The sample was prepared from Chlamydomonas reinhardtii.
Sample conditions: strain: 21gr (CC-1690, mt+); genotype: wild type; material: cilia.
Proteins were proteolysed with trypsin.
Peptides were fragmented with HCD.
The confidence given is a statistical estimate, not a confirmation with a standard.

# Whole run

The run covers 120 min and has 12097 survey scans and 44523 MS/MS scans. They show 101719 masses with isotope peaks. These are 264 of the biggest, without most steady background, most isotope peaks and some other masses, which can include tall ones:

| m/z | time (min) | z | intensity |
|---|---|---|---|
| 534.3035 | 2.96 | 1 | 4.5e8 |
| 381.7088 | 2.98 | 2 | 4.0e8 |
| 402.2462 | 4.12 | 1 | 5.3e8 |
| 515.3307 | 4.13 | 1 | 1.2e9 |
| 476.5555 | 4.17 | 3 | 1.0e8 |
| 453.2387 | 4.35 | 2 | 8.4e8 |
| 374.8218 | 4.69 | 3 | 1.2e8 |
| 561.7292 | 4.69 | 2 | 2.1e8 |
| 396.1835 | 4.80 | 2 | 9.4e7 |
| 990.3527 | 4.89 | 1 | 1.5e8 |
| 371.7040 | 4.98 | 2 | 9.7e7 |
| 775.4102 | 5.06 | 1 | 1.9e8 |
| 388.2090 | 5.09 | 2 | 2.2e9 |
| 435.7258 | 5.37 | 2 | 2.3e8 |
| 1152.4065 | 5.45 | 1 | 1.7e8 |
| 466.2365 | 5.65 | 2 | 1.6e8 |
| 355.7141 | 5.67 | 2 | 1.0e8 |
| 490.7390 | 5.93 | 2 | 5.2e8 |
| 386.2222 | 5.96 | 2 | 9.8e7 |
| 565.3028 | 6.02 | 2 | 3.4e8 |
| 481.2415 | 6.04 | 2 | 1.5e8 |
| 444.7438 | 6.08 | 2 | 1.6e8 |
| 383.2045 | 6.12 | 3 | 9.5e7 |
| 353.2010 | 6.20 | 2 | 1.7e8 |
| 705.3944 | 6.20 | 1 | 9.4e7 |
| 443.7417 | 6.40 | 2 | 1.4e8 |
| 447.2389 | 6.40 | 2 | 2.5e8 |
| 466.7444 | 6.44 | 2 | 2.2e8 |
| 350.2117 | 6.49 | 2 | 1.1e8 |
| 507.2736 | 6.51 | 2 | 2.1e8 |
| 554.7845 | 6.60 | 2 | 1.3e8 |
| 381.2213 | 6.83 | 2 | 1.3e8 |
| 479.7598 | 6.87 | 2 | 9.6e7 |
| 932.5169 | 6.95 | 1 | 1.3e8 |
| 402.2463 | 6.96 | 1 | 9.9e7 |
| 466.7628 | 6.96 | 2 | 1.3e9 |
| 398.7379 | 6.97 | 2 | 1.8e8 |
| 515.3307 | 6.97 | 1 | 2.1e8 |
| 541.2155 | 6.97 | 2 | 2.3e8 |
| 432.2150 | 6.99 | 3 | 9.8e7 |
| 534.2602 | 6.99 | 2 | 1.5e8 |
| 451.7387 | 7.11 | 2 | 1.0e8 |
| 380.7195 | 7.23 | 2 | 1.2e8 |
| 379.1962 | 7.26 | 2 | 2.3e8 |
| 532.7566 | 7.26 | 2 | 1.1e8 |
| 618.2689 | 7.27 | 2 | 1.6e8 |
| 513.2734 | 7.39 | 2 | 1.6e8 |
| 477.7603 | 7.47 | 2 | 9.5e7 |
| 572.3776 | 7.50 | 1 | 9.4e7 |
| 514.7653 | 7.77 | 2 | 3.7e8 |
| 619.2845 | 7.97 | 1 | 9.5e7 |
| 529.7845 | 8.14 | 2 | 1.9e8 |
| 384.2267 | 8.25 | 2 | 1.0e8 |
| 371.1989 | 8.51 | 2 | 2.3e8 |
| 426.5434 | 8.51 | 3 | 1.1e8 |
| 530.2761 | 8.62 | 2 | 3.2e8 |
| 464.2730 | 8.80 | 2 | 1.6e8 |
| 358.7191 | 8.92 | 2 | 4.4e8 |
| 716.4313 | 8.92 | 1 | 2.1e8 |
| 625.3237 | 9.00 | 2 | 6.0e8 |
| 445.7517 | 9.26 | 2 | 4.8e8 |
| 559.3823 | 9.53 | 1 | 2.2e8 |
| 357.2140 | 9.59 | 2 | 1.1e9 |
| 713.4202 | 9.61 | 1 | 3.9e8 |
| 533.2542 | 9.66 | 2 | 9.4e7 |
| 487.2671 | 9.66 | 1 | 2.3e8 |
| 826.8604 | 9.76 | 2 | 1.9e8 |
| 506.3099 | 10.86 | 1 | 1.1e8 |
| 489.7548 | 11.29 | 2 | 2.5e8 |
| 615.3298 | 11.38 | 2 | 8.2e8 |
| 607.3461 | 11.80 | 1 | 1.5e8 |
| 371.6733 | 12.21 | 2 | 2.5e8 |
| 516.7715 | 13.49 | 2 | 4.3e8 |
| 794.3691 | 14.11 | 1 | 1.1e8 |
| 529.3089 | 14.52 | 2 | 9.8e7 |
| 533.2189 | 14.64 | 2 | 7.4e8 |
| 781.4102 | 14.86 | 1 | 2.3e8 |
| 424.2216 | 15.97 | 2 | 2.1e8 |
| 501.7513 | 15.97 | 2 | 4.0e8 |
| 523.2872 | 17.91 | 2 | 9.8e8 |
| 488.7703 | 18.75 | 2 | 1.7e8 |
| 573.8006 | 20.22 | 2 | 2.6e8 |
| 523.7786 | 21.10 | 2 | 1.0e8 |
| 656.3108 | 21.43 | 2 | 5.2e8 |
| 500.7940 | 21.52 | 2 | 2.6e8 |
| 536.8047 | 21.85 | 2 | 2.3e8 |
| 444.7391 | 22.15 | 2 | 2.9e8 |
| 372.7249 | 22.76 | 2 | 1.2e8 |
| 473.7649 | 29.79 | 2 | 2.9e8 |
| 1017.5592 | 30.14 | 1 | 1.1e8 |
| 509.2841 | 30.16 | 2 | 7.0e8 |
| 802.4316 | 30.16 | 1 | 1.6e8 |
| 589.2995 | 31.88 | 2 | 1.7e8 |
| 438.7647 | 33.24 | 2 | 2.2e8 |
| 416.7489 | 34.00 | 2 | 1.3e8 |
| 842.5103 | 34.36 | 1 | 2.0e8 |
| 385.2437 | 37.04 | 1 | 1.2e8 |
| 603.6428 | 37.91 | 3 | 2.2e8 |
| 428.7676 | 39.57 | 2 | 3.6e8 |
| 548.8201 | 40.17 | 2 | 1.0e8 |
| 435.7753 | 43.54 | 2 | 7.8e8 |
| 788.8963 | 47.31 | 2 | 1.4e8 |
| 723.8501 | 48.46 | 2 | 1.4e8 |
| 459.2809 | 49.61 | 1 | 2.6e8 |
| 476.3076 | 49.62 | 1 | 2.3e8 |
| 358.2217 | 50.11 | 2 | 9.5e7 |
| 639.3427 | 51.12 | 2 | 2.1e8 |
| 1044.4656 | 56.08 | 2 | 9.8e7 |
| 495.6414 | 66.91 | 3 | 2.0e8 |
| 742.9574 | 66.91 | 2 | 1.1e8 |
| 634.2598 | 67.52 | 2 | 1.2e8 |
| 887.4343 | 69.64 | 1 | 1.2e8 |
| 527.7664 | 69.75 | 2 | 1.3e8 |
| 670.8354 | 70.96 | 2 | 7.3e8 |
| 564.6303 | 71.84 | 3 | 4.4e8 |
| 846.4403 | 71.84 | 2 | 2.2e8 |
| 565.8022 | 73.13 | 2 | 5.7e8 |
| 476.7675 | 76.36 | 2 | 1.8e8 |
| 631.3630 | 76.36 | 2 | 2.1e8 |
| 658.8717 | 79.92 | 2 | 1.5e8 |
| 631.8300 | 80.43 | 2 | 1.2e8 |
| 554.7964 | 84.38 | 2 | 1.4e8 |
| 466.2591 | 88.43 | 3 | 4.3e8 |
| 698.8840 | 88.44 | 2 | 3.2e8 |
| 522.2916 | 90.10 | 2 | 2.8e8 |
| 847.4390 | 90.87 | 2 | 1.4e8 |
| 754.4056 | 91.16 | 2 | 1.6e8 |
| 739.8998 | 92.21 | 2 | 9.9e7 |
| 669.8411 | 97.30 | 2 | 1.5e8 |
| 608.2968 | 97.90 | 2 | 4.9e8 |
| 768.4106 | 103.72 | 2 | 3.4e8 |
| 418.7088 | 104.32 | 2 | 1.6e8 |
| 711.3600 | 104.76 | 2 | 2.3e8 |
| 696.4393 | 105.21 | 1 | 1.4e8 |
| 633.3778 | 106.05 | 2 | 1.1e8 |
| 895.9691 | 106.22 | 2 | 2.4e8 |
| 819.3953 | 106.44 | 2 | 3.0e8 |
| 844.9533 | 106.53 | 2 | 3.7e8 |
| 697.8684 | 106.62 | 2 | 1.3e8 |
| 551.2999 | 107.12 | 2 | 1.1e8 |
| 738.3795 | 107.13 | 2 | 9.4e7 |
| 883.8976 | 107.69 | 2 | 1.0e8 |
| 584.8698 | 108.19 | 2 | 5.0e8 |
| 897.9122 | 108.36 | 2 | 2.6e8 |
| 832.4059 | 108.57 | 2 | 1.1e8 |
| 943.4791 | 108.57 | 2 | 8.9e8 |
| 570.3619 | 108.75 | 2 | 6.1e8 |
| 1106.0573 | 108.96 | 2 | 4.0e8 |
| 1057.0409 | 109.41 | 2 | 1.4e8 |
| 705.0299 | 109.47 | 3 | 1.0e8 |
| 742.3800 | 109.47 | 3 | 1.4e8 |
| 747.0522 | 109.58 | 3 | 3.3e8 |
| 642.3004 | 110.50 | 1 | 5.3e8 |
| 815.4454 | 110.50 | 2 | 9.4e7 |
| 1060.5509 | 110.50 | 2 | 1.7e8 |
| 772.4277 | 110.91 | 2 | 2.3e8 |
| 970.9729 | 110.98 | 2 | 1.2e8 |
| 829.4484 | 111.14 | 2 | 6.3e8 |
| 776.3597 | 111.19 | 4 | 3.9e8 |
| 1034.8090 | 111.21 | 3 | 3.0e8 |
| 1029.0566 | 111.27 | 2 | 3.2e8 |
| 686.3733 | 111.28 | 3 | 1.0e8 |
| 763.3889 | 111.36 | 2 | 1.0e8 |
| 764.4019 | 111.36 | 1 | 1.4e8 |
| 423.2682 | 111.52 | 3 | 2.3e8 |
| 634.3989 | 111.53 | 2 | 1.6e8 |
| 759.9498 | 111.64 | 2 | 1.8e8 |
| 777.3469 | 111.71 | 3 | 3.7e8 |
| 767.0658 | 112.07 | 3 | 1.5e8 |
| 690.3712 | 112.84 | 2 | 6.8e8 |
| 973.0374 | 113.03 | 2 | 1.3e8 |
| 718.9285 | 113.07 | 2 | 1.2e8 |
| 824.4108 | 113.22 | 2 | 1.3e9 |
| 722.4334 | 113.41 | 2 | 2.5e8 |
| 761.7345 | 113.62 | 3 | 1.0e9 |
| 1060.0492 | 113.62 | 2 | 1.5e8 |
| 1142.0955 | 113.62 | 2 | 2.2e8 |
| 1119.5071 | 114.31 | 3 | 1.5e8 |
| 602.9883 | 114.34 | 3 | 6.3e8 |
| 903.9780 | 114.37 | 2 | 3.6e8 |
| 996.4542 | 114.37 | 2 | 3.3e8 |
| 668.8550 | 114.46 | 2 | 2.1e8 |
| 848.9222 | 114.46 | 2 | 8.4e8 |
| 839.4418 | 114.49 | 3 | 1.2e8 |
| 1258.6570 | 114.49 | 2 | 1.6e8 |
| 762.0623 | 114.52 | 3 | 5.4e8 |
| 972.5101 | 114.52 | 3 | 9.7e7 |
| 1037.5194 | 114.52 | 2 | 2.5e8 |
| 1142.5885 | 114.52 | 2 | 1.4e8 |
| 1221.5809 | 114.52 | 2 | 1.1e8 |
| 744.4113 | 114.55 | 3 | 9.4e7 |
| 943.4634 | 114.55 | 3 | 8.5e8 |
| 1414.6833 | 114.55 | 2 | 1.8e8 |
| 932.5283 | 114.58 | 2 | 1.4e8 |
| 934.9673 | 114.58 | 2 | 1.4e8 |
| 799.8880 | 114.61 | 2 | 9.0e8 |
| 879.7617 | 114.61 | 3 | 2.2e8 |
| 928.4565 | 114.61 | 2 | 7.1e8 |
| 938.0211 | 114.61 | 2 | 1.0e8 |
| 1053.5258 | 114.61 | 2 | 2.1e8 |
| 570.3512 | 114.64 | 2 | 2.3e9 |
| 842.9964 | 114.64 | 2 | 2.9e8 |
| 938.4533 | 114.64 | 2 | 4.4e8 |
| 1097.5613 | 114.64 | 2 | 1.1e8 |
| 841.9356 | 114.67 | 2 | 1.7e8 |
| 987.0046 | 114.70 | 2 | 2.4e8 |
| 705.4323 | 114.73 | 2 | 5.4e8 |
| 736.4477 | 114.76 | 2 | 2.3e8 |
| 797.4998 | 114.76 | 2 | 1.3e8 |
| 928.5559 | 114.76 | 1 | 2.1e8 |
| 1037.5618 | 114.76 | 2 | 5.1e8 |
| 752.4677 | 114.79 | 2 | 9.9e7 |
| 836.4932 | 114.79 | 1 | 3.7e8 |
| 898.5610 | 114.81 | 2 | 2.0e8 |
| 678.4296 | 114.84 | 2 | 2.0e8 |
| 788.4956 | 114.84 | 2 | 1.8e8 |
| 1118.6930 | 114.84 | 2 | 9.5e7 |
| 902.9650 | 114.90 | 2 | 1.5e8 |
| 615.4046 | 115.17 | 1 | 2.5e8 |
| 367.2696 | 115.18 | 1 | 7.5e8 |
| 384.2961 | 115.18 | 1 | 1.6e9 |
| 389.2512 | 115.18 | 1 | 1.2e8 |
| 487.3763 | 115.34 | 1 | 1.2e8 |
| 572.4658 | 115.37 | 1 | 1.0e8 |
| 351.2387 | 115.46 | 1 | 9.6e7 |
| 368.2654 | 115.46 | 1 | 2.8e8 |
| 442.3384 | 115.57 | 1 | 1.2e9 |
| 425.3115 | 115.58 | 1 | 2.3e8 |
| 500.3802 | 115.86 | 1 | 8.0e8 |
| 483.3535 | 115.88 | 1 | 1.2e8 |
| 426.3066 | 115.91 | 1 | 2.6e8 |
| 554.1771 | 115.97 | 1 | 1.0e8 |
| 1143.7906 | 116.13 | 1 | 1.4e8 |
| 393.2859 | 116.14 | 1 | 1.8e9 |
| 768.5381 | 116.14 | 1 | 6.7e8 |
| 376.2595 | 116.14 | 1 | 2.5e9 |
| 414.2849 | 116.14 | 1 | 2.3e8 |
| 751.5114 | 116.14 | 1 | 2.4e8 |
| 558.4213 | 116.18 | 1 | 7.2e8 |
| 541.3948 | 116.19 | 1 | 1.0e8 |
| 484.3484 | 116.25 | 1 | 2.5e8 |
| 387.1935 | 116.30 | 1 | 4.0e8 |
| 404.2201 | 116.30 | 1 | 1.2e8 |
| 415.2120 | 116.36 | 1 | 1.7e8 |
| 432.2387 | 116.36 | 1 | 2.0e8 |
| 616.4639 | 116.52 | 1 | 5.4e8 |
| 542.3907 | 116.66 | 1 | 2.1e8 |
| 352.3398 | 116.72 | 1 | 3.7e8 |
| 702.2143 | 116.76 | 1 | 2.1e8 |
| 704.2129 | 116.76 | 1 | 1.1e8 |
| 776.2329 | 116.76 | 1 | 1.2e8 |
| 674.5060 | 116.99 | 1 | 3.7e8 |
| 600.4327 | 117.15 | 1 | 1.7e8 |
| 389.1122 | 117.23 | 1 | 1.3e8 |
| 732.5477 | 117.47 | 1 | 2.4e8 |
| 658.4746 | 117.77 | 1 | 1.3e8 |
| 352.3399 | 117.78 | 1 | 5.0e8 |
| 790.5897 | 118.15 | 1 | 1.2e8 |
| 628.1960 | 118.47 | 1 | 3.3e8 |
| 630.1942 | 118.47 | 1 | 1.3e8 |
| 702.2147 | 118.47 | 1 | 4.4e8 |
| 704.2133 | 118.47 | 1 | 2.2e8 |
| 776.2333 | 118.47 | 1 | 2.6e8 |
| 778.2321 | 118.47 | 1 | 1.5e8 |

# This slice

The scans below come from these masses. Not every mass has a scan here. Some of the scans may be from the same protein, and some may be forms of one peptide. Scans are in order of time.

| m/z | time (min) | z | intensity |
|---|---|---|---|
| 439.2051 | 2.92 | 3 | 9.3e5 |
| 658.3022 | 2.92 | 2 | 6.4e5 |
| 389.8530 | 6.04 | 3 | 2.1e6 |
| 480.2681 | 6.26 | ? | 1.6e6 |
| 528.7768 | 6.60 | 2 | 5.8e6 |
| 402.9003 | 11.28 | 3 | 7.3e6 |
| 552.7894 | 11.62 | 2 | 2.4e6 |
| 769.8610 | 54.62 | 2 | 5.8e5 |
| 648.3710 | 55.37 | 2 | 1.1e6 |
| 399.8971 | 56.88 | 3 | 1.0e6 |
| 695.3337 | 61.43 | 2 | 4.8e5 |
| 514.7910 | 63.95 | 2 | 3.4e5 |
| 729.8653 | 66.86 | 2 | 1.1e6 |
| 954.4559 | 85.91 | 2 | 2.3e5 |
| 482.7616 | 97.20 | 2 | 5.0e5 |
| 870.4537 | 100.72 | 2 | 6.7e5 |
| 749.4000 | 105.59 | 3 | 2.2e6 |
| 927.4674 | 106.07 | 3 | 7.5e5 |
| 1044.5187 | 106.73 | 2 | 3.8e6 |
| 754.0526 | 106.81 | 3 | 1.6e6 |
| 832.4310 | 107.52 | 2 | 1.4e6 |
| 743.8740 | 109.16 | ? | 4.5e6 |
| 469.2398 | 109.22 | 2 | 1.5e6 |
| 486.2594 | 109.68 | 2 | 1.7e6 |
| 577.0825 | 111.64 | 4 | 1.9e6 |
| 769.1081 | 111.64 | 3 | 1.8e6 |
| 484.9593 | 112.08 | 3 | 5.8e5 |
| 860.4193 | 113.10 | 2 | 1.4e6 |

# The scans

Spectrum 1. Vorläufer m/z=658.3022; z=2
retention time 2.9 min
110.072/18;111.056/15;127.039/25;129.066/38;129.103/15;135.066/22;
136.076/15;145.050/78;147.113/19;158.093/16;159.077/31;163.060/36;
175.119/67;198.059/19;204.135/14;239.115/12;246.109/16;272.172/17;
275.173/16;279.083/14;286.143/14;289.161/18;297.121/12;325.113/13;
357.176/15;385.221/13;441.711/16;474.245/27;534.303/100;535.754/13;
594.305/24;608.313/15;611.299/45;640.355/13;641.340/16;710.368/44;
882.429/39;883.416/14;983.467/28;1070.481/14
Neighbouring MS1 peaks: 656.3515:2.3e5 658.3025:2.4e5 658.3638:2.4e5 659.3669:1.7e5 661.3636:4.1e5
Best hit: TGSSTGDVHNAGGR 99%
Protein: 1,3-beta-glucan synthase (CHLRE_03g198200v5, A0A2K3DYT3)
Peak identities: 175.119 y1 +R; 289.161 y3 +GG; 474.245 y5 +NA; 611.299 y6 +H; 710.368 y7 +V; 882.429 y9 +GD; 441.711 y9^2; 983.467 y10 +T; 1070.481 y11 +S; 535.754 y11^2; 159.077 b2 +TG; 246.109 b3 +S; 158.093 y1-17; 110.072 imm(H)

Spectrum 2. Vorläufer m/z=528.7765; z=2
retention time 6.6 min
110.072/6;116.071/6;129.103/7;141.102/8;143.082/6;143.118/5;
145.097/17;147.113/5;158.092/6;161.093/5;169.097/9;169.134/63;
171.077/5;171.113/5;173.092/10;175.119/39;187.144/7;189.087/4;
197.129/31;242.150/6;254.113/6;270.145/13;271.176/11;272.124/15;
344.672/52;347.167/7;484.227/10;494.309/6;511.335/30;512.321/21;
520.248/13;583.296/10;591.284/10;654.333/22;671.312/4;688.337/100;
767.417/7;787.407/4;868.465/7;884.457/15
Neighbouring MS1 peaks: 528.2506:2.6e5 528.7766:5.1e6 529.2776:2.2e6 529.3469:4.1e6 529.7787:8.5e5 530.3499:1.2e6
Best hit: TAPVPASGNSR 95%
Protein: Uncharacterized protein (CHLRE_03g199871v5, A0A2K3DZJ7)
Peak identities: 175.119 y1 +R; 520.248 y5; 591.284 y6 +A; 688.337 y7 +P; 344.672 y7^2; 787.407 y8 +V; 884.457 y9 +P; 173.092 b2 +TA; 270.145 b3 +P; 158.092 y1-17; 671.312 y7-17; 145.097 a2; 242.150 a3; 141.102 int AP-28; 169.097 int AP; 169.134 int PV-28; 197.129 int PV

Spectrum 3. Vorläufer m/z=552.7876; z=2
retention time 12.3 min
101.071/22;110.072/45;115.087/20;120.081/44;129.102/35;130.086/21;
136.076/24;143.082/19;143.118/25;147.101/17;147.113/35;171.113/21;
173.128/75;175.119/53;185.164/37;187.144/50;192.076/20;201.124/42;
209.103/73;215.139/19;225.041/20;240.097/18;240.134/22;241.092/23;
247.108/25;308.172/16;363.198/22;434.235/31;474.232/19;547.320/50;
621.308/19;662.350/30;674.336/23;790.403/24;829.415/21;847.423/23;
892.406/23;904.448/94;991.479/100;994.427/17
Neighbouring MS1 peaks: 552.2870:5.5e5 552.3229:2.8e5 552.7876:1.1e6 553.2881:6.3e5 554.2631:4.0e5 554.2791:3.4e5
Best hit: ISGGGADLATSR 99%
Protein: 1,3-beta-glucan synthase (CHLRE_03g198200v5, A0A2K3DYT3)
Peak identities: 175.119 y1 +R; 363.198 y3 +TS; 434.235 y4 +A; 547.320 y5 +L; 662.350 y6 +D; 790.403 y8 +GA; 847.423 y9 +G; 904.448 y10 +G; 991.479 y11 +S; 201.124 b2 +IS; 829.415 y9-18; 240.134 b3-18; 173.128 a2

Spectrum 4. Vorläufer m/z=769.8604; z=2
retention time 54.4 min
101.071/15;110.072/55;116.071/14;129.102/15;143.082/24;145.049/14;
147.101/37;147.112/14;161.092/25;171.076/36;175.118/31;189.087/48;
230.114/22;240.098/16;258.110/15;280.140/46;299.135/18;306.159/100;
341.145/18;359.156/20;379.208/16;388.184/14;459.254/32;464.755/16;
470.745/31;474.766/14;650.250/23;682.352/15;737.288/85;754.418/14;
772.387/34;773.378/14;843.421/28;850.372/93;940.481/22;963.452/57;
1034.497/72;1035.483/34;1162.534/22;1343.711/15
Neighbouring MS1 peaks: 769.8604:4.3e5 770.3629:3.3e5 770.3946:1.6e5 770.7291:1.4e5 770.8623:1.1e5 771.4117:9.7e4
Best hit: STSTQALLSNDDMR 99%
Protein: Uncharacterized protein (CHLRE_03g199871v5, A0A2K3DZJ7)
Peak identities: 175.118 y1 +R; 306.159 y2 +M; 650.250 y5 +NDD; 737.288 y6 +S; 850.372 y7 +L; 963.452 y8 +L; 1034.497 y9 +A; 1162.534 y10 +Q; 189.087 b2 +ST; 171.076 b2-18; 258.110 b3-18; 359.156 b4-18; 161.092 a2; 230.114 int TQ; 388.184 int STQA; 101.071 imm(Q)

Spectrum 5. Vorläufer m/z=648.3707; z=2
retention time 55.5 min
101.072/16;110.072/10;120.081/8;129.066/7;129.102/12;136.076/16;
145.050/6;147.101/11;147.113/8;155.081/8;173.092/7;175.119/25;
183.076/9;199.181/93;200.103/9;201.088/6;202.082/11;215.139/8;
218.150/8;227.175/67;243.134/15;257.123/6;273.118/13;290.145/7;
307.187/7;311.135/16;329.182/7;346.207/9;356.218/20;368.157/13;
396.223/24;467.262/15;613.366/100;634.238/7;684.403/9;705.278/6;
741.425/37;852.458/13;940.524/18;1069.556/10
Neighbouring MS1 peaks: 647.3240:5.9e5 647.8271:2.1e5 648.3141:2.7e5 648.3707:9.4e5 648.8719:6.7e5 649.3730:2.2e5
Best hit: LLEAQGAPGLQAK 99%
Protein: Uncharacterized protein (CHLRE_01g043800v5, A0A2K3E7K8)
Peak identities: 147.113 y1 +K; 218.150 y2 +A; 346.207 y3 +Q; 613.366 y6 +PGL; 307.187 y6^2; 684.403 y7 +A; 741.425 y8 +G; 940.524 y10 +AQ; 1069.556 y11 +E; 227.175 b2 +LL; 356.218 b3 +E; 129.102 y1-18; 329.182 y3-17; 852.458 y9-17; 199.181 a2; 129.066 int GA; 155.081 int PG; 173.092 int EA-28; 183.076 int EA-18; 200.103 int AQ; 201.088 int EA; 215.139 int LE-28; 243.134 int LE; 257.123 int AQG; 396.223 int PGLQ; 467.262 int PGLQA; 101.072 imm(Q)

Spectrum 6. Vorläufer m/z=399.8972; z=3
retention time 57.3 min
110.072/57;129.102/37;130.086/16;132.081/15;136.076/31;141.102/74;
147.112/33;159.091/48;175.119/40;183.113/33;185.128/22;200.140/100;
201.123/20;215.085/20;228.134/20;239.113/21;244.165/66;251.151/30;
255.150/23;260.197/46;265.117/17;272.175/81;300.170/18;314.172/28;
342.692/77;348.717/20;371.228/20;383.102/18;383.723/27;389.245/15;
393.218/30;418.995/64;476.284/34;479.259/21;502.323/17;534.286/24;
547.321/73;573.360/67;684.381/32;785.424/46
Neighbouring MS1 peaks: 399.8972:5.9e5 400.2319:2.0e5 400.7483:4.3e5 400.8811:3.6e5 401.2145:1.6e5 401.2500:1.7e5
Best hit: IWLTHASTLR 99%
Protein: Uncharacterized protein (CHLRE_03g199871v5, A0A2K3DZJ7)
Peak identities: 175.119 y1 +R; 476.284 y4 +STL; 547.321 y5 +A; 684.381 y6 +H; 342.692 y6^2; 785.424 y7 +T; 393.218 y7^2; 300.170 b2 +IW; 534.286 y9-17^2; 272.175 a2; 110.072 imm(H); 159.091 imm(W)

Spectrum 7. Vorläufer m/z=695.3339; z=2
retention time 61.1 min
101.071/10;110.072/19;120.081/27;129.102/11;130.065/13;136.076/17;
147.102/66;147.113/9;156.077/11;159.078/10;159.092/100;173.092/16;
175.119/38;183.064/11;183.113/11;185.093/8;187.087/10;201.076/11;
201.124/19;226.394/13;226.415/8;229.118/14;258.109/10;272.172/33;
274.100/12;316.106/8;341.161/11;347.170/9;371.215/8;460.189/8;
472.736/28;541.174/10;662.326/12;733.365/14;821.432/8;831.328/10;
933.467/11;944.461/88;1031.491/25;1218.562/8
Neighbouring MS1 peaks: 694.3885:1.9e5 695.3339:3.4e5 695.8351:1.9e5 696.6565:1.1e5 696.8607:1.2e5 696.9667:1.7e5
Best hit: ATWSPNAC(cam)VVER 99%
Protein: Uncharacterized protein (CHLRE_03g199871v5, A0A2K3DZJ7)
Peak identities: 175.119 y1 +R; 662.326 y5; 733.365 y6 +A; 944.461 y8 +PN; 472.736 y8^2; 1031.491 y9 +S; 173.092 b2 +AT; 341.161 b3-18; 185.093 int SP; 201.124 int VE-28; 229.118 int VE; 159.092 imm(W)

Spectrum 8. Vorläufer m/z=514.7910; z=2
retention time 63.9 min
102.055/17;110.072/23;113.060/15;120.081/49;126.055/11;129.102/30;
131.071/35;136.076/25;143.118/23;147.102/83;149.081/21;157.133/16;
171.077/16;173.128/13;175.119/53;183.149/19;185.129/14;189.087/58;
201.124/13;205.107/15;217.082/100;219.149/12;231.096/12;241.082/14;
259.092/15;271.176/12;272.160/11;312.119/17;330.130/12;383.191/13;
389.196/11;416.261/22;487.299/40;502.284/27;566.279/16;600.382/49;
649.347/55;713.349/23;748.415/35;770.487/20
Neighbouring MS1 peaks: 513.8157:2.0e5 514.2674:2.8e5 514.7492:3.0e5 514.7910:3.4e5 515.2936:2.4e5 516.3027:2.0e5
Best hit: EEAVLAGLAR 99%
Protein: Uncharacterized protein (CHLRE_03g199871v5, A0A2K3DZJ7)
Peak identities: 175.119 y1 +R; 416.261 y4 +GLA; 487.299 y5 +A; 600.382 y6 +L; 770.487 y8 +AV; 259.092 b2 +EE; 330.130 b3 +A; 241.082 b2-18; 312.119 b3-18; 102.055 a1; 231.096 a2

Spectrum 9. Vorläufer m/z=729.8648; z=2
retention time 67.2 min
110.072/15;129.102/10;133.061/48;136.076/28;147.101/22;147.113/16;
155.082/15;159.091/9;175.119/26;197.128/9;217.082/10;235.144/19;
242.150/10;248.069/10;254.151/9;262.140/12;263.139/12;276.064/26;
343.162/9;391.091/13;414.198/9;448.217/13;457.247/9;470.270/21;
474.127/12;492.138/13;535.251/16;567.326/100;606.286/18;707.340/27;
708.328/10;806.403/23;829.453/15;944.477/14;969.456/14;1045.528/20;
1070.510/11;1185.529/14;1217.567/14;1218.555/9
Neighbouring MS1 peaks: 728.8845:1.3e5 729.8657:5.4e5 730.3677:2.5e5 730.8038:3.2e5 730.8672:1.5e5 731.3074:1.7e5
Best hit: AGLGDTDVYPPPTR 99%
Protein: Uncharacterized protein (CHLRE_03g199871v5, A0A2K3DZJ7)
Peak identities: 175.119 y1 +R; 470.270 y4 +PPT; 567.326 y5 +P; 829.453 y7 +VY; 944.477 y8 +D; 1045.528 y9 +T; 1217.567 y11 +GD; 242.150 b3 +AGL; 414.198 b5 +GD; 343.162 int GLGD; 136.076 imm(Y)

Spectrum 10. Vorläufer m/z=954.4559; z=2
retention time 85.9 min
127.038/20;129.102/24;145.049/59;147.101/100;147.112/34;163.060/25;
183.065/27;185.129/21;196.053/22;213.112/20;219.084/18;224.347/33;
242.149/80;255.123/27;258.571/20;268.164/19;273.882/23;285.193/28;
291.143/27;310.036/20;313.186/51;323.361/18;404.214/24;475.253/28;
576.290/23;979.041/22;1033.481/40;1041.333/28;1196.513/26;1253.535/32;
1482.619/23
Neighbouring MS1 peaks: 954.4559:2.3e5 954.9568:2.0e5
Best hit: LAGALDNGYNDDLTADAAK 99%
Protein: Uncharacterized protein (CHLRE_01g043800v5, A0A2K3E7K8)
Peak identities: 147.112 y1 +K; 404.214 y4 +DAA; 475.253 y5 +A; 576.290 y6 +T; 1033.481 y10; 1482.619 y14; 185.129 b2 +LA; 242.149 b3 +G; 313.186 b4 +A; 129.102 y1-18; 285.193 a4

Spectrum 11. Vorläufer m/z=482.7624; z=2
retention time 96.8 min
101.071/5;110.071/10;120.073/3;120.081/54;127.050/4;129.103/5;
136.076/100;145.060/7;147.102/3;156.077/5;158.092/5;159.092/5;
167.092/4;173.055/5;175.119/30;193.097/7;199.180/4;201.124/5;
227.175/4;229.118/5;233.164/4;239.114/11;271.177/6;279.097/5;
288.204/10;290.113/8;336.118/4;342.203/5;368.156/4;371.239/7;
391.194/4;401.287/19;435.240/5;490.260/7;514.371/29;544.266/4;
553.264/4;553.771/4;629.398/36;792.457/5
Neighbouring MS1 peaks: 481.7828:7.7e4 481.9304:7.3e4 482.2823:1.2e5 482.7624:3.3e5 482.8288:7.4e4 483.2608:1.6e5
Best hit: DGYDLLLR 90%
Protein: Uncharacterized protein (CHLRE_01g043800v5, A0A2K3E7K8)
Peak identities: 175.119 y1 +R; 288.204 y2 +L; 401.287 y3 +L; 514.371 y4 +L; 629.398 y5 +D; 792.457 y6 +Y; 173.055 b2 +DG; 336.118 b3 +Y; 158.092 y1-17; 271.177 y2-17; 145.060 a2; 199.180 int LL-28; 201.124 int DL-28; 227.175 int LL; 229.118 int DL; 279.097 int YD; 342.203 int DLL; 136.076 imm(Y)

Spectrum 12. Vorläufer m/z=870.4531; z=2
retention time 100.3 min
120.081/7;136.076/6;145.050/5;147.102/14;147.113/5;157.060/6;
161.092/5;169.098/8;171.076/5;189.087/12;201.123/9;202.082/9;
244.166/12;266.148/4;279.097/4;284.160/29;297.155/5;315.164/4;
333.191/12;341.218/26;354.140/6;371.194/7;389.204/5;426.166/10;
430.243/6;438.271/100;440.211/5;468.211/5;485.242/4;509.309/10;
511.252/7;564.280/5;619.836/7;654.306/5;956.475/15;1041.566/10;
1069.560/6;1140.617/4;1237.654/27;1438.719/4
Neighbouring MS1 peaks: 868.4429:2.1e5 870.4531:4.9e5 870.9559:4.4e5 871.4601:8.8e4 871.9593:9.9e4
Best hit: STISNPAINDAFAPPPK 99%
Protein: Uncharacterized protein (CHLRE_03g199871v5, A0A2K3DZJ7)
Peak identities: 147.113 y1 +K; 244.166 y2 +P; 341.218 y3 +P; 438.271 y4 +P; 509.309 y5 +A; 956.475 y9; 1069.560 y10 +I; 1237.654 y12 +PA; 1438.719 y14 +SN; 189.087 b2 +ST; 389.204 b4 +IS; 171.076 b2-18; 284.160 b3-18; 371.194 b4-18; 654.306 b7-17; 161.092 a2; 169.098 int PA; 201.123 int IS; 202.082 int SN; 266.148 int APP; 297.155 int ISN-18; 315.164 int ISN; 511.252 int PAIND; 120.081 imm(F)

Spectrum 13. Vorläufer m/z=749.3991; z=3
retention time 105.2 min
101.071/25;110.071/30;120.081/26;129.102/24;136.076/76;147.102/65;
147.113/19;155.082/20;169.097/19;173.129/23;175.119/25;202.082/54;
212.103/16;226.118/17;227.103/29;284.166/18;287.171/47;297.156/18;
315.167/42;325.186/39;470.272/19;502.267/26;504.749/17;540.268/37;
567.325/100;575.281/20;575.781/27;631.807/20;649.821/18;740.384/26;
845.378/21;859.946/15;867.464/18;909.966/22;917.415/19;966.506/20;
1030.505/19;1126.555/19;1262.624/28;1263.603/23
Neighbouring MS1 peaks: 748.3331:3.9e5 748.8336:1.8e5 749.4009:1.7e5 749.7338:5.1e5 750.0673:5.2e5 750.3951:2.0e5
Best hit: SGGLLTLQTIHEEGATAPPPTR 90%
Protein: Uncharacterized protein (CHLRE_03g199871v5, A0A2K3DZJ7)
Peak identities: 175.119 y1 +R; 470.272 y4 +PPT; 567.325 y5 +P; 284.166 y5^2; 867.464 y9; 1262.624 y12 +HEE; 631.807 y12^2; 909.966 y17^2; 966.506 y18^2 +L; 202.082 b3 +SGG; 315.167 b4 +L; 297.156 b4-18; 287.171 a4; 101.071 imm(Q); 110.071 imm(H)

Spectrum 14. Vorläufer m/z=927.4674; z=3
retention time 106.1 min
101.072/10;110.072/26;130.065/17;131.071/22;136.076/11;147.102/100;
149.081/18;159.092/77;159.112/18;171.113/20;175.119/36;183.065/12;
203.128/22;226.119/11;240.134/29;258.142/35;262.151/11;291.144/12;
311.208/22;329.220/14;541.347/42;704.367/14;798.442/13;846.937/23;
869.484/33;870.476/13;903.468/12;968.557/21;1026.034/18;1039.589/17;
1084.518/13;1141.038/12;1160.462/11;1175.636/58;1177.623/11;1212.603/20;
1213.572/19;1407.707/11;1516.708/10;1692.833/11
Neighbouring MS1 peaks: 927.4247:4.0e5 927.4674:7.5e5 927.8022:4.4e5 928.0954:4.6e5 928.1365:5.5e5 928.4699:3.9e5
Best hit: LGSVGSNDGSTLGLDSGSHAVAQEPGLVR 90%
Protein: Uncharacterized protein (CHLRE_03g199871v5, A0A2K3DZJ7)
Peak identities: 175.119 y1 +R; 541.347 y5; 798.442 y7 +QE; 869.484 y8 +A; 968.557 y9 +V; 1039.589 y10 +A; 1407.707 y14; 704.367 y14^2; 1692.833 y17 +GLD; 846.937 y17^2; 903.468 y18^2 +L; 1026.034 y21^2 +GST; 1212.603 y25^2; 171.113 b2 +LG; 258.142 b3 +S; 240.134 b3-18; 101.072 imm(Q); 110.072 imm(H)

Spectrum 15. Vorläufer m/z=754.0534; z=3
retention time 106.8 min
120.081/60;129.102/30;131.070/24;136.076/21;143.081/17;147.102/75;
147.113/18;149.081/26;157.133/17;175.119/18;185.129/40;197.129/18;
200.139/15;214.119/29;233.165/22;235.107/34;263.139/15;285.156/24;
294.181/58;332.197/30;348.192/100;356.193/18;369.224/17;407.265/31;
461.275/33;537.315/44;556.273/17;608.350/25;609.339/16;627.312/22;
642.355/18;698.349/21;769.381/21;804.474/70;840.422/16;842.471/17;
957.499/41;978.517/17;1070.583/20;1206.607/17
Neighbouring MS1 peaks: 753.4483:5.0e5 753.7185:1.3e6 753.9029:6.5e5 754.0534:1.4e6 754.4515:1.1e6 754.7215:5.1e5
Best hit: AAAAAEAAAAAAAAGESEPVAPAPPR via the M+1 peak 99%
Protein: Uncharacterized protein (CHLRE_09g400923v5, A0A2K3DF11)
Peak identities: 175.119 y1 +R; 369.224 y3 +PP; 537.315 y5 +PA; 608.350 y6 +A; 804.474 y8 +PV; 1206.607 y12; 143.081 b2 +AA; 214.119 b3 +A; 285.156 b4 +A; 356.193 b5 +A; 556.273 b7 +EA; 627.312 b8 +A; 698.349 b9 +A; 769.381 b10 +A; 840.422 b11 +A

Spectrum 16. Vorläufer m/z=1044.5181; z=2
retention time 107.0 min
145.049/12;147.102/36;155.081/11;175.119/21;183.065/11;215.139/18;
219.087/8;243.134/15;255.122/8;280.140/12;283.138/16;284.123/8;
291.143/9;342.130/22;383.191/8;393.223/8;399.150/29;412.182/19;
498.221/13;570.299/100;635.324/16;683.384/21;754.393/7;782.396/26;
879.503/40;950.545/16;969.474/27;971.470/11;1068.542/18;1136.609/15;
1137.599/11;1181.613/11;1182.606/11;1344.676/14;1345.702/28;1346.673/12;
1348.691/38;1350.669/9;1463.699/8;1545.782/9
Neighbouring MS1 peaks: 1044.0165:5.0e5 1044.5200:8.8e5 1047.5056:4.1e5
Best hit: EIVGPEDPDGEAPVLPGGPSR 90%
Protein: Uncharacterized protein (CHLRE_09g400923v5, A0A2K3DF11)
Peak identities: 175.119 y1 +R; 570.299 y6; 683.384 y7 +L; 879.503 y9 +PV; 950.545 y10 +A; 1136.609 y12 +GE; 1348.691 y14 +PD; 1463.699 y15 +D; 243.134 b2 +EI; 971.470 y20-17^2; 215.139 a2; 155.081 int GP; 284.123 int GPE; 342.130 int PED; 383.191 int VGPE; 399.150 int GPED

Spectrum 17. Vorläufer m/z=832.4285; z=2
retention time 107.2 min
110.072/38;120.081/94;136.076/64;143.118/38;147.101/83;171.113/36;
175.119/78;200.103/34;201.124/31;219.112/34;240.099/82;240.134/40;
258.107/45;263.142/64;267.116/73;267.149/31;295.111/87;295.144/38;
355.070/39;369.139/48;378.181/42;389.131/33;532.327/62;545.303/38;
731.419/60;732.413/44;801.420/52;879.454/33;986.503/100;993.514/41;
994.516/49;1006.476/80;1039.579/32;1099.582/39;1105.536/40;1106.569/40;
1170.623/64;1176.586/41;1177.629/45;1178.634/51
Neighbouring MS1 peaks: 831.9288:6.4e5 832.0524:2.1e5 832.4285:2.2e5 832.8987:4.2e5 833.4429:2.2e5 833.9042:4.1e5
Best hit: EQEVALNFGSIQATR via the M+1 peak 90%
Protein: Uncharacterized protein (CHLRE_01g043800v5, A0A2K3E7K8)
Peak identities: 175.119 y1 +R; 732.413 y7; 879.454 y8 +F; 993.514 y9 +N; 1177.629 y11 +AL; 258.107 b2 +EQ; 240.099 b2-18; 369.139 b3-18; 120.081 imm(F); 994.516 y9+i; 1178.634 y11+i

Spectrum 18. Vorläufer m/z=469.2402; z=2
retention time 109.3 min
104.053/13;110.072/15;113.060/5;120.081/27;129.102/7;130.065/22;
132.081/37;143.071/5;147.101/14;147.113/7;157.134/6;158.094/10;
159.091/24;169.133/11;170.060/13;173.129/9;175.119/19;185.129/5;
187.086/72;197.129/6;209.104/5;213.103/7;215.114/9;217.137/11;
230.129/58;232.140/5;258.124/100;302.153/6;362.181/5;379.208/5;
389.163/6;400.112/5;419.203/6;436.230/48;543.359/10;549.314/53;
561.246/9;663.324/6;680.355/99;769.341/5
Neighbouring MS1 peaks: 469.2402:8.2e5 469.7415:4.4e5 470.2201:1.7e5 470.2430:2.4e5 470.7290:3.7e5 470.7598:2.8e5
Best hit: AWMLGFGR 99%
Protein: Uncharacterized protein (CHLRE_01g043800v5, A0A2K3E7K8)
Peak identities: 175.119 y1 +R; 232.140 y2 +G; 379.208 y3 +F; 436.230 y4 +G; 549.314 y5 +L; 680.355 y6 +M; 258.124 b2 +AW; 389.163 b3 +M; 158.094 y1-17; 215.114 y2-17; 362.181 y3-17; 419.203 y4-17; 663.324 y6-17; 230.129 a2; 302.153 int MLG; 104.053 imm(M); 120.081 imm(F); 159.091 imm(W)

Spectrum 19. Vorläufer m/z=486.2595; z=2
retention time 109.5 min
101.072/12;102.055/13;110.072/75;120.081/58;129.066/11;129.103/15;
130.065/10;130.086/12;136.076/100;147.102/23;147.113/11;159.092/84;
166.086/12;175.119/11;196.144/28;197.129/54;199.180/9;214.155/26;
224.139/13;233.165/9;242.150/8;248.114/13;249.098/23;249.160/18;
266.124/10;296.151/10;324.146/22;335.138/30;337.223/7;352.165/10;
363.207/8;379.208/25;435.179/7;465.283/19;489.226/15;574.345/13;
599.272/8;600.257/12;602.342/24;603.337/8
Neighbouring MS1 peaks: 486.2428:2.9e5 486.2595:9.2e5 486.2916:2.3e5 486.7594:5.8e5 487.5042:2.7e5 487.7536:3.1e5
Best hit: QLLQHWF 95%
Protein: Uncharacterized protein (CHLRE_03g199871v5, A0A2K3DZJ7)
Peak identities: 166.086 y1 +F; 352.165 y2 +W; 489.226 y3 +H; 242.150 b2 +QL; 599.272 y4-18; 600.257 y4-17; 224.139 b2-18; 337.223 b3-18; 465.283 b4-18; 602.342 b5-18; 603.337 b5-17; 101.072 a1; 214.155 a2; 266.124 int QH; 296.151 int HW-28; 324.146 int HW; 379.208 int LQH; 110.072 imm(H); 120.081 imm(F); 159.092 imm(W)

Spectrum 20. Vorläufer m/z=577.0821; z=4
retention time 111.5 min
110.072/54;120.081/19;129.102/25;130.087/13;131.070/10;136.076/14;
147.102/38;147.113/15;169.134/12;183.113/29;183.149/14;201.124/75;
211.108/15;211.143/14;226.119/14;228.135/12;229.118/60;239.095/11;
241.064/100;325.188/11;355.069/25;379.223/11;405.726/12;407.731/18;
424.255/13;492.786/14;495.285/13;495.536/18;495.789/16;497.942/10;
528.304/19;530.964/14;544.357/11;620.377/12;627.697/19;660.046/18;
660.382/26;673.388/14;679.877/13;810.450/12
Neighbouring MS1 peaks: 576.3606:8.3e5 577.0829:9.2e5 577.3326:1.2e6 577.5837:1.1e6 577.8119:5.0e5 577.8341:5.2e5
Best hit: EVVPPGAVVVHGVAALHEGVLQK 90%
Protein: Uncharacterized protein (CHLRE_03g199871v5, A0A2K3DZJ7)
Peak identities: 147.113 y1 +K; 673.388 y6; 810.450 y7 +H; 405.726 y7^2; 679.877 y13^2; 627.697 y19^3; 660.046 y20^3 +P; 495.285 y20^4; 229.118 b2 +EV; 129.102 y1-18; 130.087 y1-17; 211.108 b2-18; 201.124 a2; 226.119 int PGA; 228.135 int GAV; 325.188 int PGAV; 424.255 int PGAVV; 110.072 imm(H); 495.536 y20^4+i; 495.789 y20^4+2i; 660.382 y20^3+i

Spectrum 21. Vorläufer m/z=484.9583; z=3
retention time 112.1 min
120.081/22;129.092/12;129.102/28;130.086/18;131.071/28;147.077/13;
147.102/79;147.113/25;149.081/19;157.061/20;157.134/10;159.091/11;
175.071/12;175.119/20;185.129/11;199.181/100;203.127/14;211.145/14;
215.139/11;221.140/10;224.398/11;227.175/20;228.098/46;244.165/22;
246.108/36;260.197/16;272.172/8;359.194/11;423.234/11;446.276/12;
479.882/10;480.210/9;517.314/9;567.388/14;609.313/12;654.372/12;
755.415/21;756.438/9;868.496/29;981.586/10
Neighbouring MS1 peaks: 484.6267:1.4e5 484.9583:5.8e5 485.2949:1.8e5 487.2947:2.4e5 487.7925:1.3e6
Best hit: IISSAILTHAWLK 99%
Protein: 1,3-beta-glucan synthase (CHLRE_03g198200v5, A0A2K3DYT3)
Peak identities: 147.113 y1 +K; 260.197 y2 +L; 446.276 y3 +W; 517.314 y4 +A; 654.372 y5 +H; 755.415 y6 +T; 868.496 y7 +L; 981.586 y8 +I; 227.175 b2 +II; 129.102 y1-18; 130.086 y1-17; 199.181 a2; 228.098 int SSA-18; 246.108 int SSA; 359.194 int ISSA; 423.234 int LTHA; 159.091 imm(W)

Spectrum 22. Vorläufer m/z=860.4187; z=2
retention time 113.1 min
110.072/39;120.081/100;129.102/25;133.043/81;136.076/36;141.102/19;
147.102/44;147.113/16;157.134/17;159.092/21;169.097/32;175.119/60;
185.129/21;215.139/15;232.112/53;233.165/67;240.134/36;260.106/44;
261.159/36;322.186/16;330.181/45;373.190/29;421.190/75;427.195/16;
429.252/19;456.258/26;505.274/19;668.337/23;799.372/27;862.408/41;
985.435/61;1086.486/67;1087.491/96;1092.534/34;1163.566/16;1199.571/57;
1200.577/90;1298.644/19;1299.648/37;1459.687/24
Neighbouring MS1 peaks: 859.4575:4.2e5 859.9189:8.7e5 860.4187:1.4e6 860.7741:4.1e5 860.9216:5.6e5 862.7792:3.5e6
Best hit: FLC(cam)VLTGEMYSGSVR via the M+1 peak 99%
Protein: Uncharacterized protein (CHLRE_03g199871v5, A0A2K3DZJ7)
Peak identities: 175.119 y1 +R; 505.274 y5; 668.337 y6 +Y; 799.372 y7 +M; 985.435 y9 +GE; 1086.486 y10 +T; 1199.571 y11 +L; 1298.644 y12 +V; 261.159 b2 +FL; 421.190 b3 +C(cam); 233.165 a2; 215.139 int LT; 232.112 int C(cam)V-28; 260.106 int C(cam)V; 373.190 int LC(cam)V; 120.081 imm(F); 133.043 imm(C(cam)); 136.076 imm(Y); 1087.491 y10+i; 1200.577 y11+i; 1299.648 y12+i

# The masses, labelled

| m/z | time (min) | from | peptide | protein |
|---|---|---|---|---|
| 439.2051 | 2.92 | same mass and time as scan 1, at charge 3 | TGSSTGDVHNAGGR | 1,3-beta-glucan synthase (A0A2K3DYT3) |
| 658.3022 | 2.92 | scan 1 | TGSSTGDVHNAGGR | 1,3-beta-glucan synthase (A0A2K3DYT3) |
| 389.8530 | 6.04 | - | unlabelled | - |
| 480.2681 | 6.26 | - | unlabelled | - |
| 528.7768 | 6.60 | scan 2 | TAPVPASGNSR | Uncharacterized protein (A0A2K3DZJ7) |
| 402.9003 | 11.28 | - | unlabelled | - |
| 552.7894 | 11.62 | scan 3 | ISGGGADLATSR | 1,3-beta-glucan synthase (A0A2K3DYT3) |
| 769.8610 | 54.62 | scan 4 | STSTQALLSNDDMR | Uncharacterized protein (A0A2K3DZJ7) |
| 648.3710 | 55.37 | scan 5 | LLEAQGAPGLQAK | Uncharacterized protein (A0A2K3E7K8) |
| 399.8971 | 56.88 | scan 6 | IWLTHASTLR | Uncharacterized protein (A0A2K3DZJ7) |
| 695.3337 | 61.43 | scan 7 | ATWSPNAC(cam)VVER | Uncharacterized protein (A0A2K3DZJ7) |
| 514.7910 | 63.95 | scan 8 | EEAVLAGLAR | Uncharacterized protein (A0A2K3DZJ7) |
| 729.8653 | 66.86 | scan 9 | AGLGDTDVYPPPTR | Uncharacterized protein (A0A2K3DZJ7) |
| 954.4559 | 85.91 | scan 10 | LAGALDNGYNDDLTADAAK | Uncharacterized protein (A0A2K3E7K8) |
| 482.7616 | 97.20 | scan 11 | DGYDLLLR | Uncharacterized protein (A0A2K3E7K8) |
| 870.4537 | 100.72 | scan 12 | STISNPAINDAFAPPPK | Uncharacterized protein (A0A2K3DZJ7) |
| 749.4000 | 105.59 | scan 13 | SGGLLTLQTIHEEGATAPPPTR | Uncharacterized protein (A0A2K3DZJ7) |
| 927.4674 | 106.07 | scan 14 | LGSVGSNDGSTLGLDSGSHAVAQEPGLVR | Uncharacterized protein (A0A2K3DZJ7) |
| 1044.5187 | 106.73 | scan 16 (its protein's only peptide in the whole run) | EIVGPEDPDGEAPVLPGGPSR | Uncharacterized protein (A0A2K3DF11) (rests on one peptide) |
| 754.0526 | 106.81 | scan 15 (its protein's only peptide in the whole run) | AAAAAEAAAAAAAAGESEPVAPAPPR via the M+1 peak | Uncharacterized protein (A0A2K3DF11) (rests on one peptide) |
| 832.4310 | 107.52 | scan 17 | EQEVALNFGSIQATR via the M+1 peak | Uncharacterized protein (A0A2K3E7K8) |
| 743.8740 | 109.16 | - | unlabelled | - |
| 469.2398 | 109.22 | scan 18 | AWMLGFGR | Uncharacterized protein (A0A2K3E7K8) |
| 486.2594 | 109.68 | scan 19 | QLLQHWF | Uncharacterized protein (A0A2K3DZJ7) |
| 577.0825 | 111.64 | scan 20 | EVVPPGAVVVHGVAALHEGVLQK | Uncharacterized protein (A0A2K3DZJ7) |
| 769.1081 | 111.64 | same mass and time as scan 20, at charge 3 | EVVPPGAVVVHGVAALHEGVLQK | Uncharacterized protein (A0A2K3DZJ7) |
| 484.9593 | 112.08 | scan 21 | IISSAILTHAWLK | 1,3-beta-glucan synthase (A0A2K3DYT3) |
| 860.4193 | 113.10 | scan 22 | FLC(cam)VLTGEMYSGSVR via the M+1 peak | Uncharacterized protein (A0A2K3DZJ7) |

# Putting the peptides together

- Scans 1, 3 and 21: 3 peptides of 1,3-beta-glucan synthase (CHLRE_03g198200v5, A0A2K3DYT3). These scans cover residues 985-997, 1557-1570 and 2846-2857 of its 3455 residues.
- Scans 2, 4, 6, 7, 8, 9, 12, 13, 14, 19, 20 and 22: 12 peptides of Uncharacterized protein (CHLRE_03g199871v5, A0A2K3DZJ7). These scans cover residues 72-88, 220-242, 256-267, 345-354, 360-369, 441-455, 462-468, 825-835, 912-933, 939-952, 1033-1046 and 1229-1257 of its 1315 residues.
- Scans 5, 10, 11, 17 and 18: 5 peptides of Uncharacterized protein (CHLRE_01g043800v5, A0A2K3E7K8). These scans cover residues 71-83, 248-266, 283-290, 299-313 and 325-332 of its 670 residues.
- Scans 15 and 16: 2 peptides of Uncharacterized protein (CHLRE_09g400923v5, A0A2K3DF11). These scans cover residues 873-893 and 933-958 of its 1039 residues.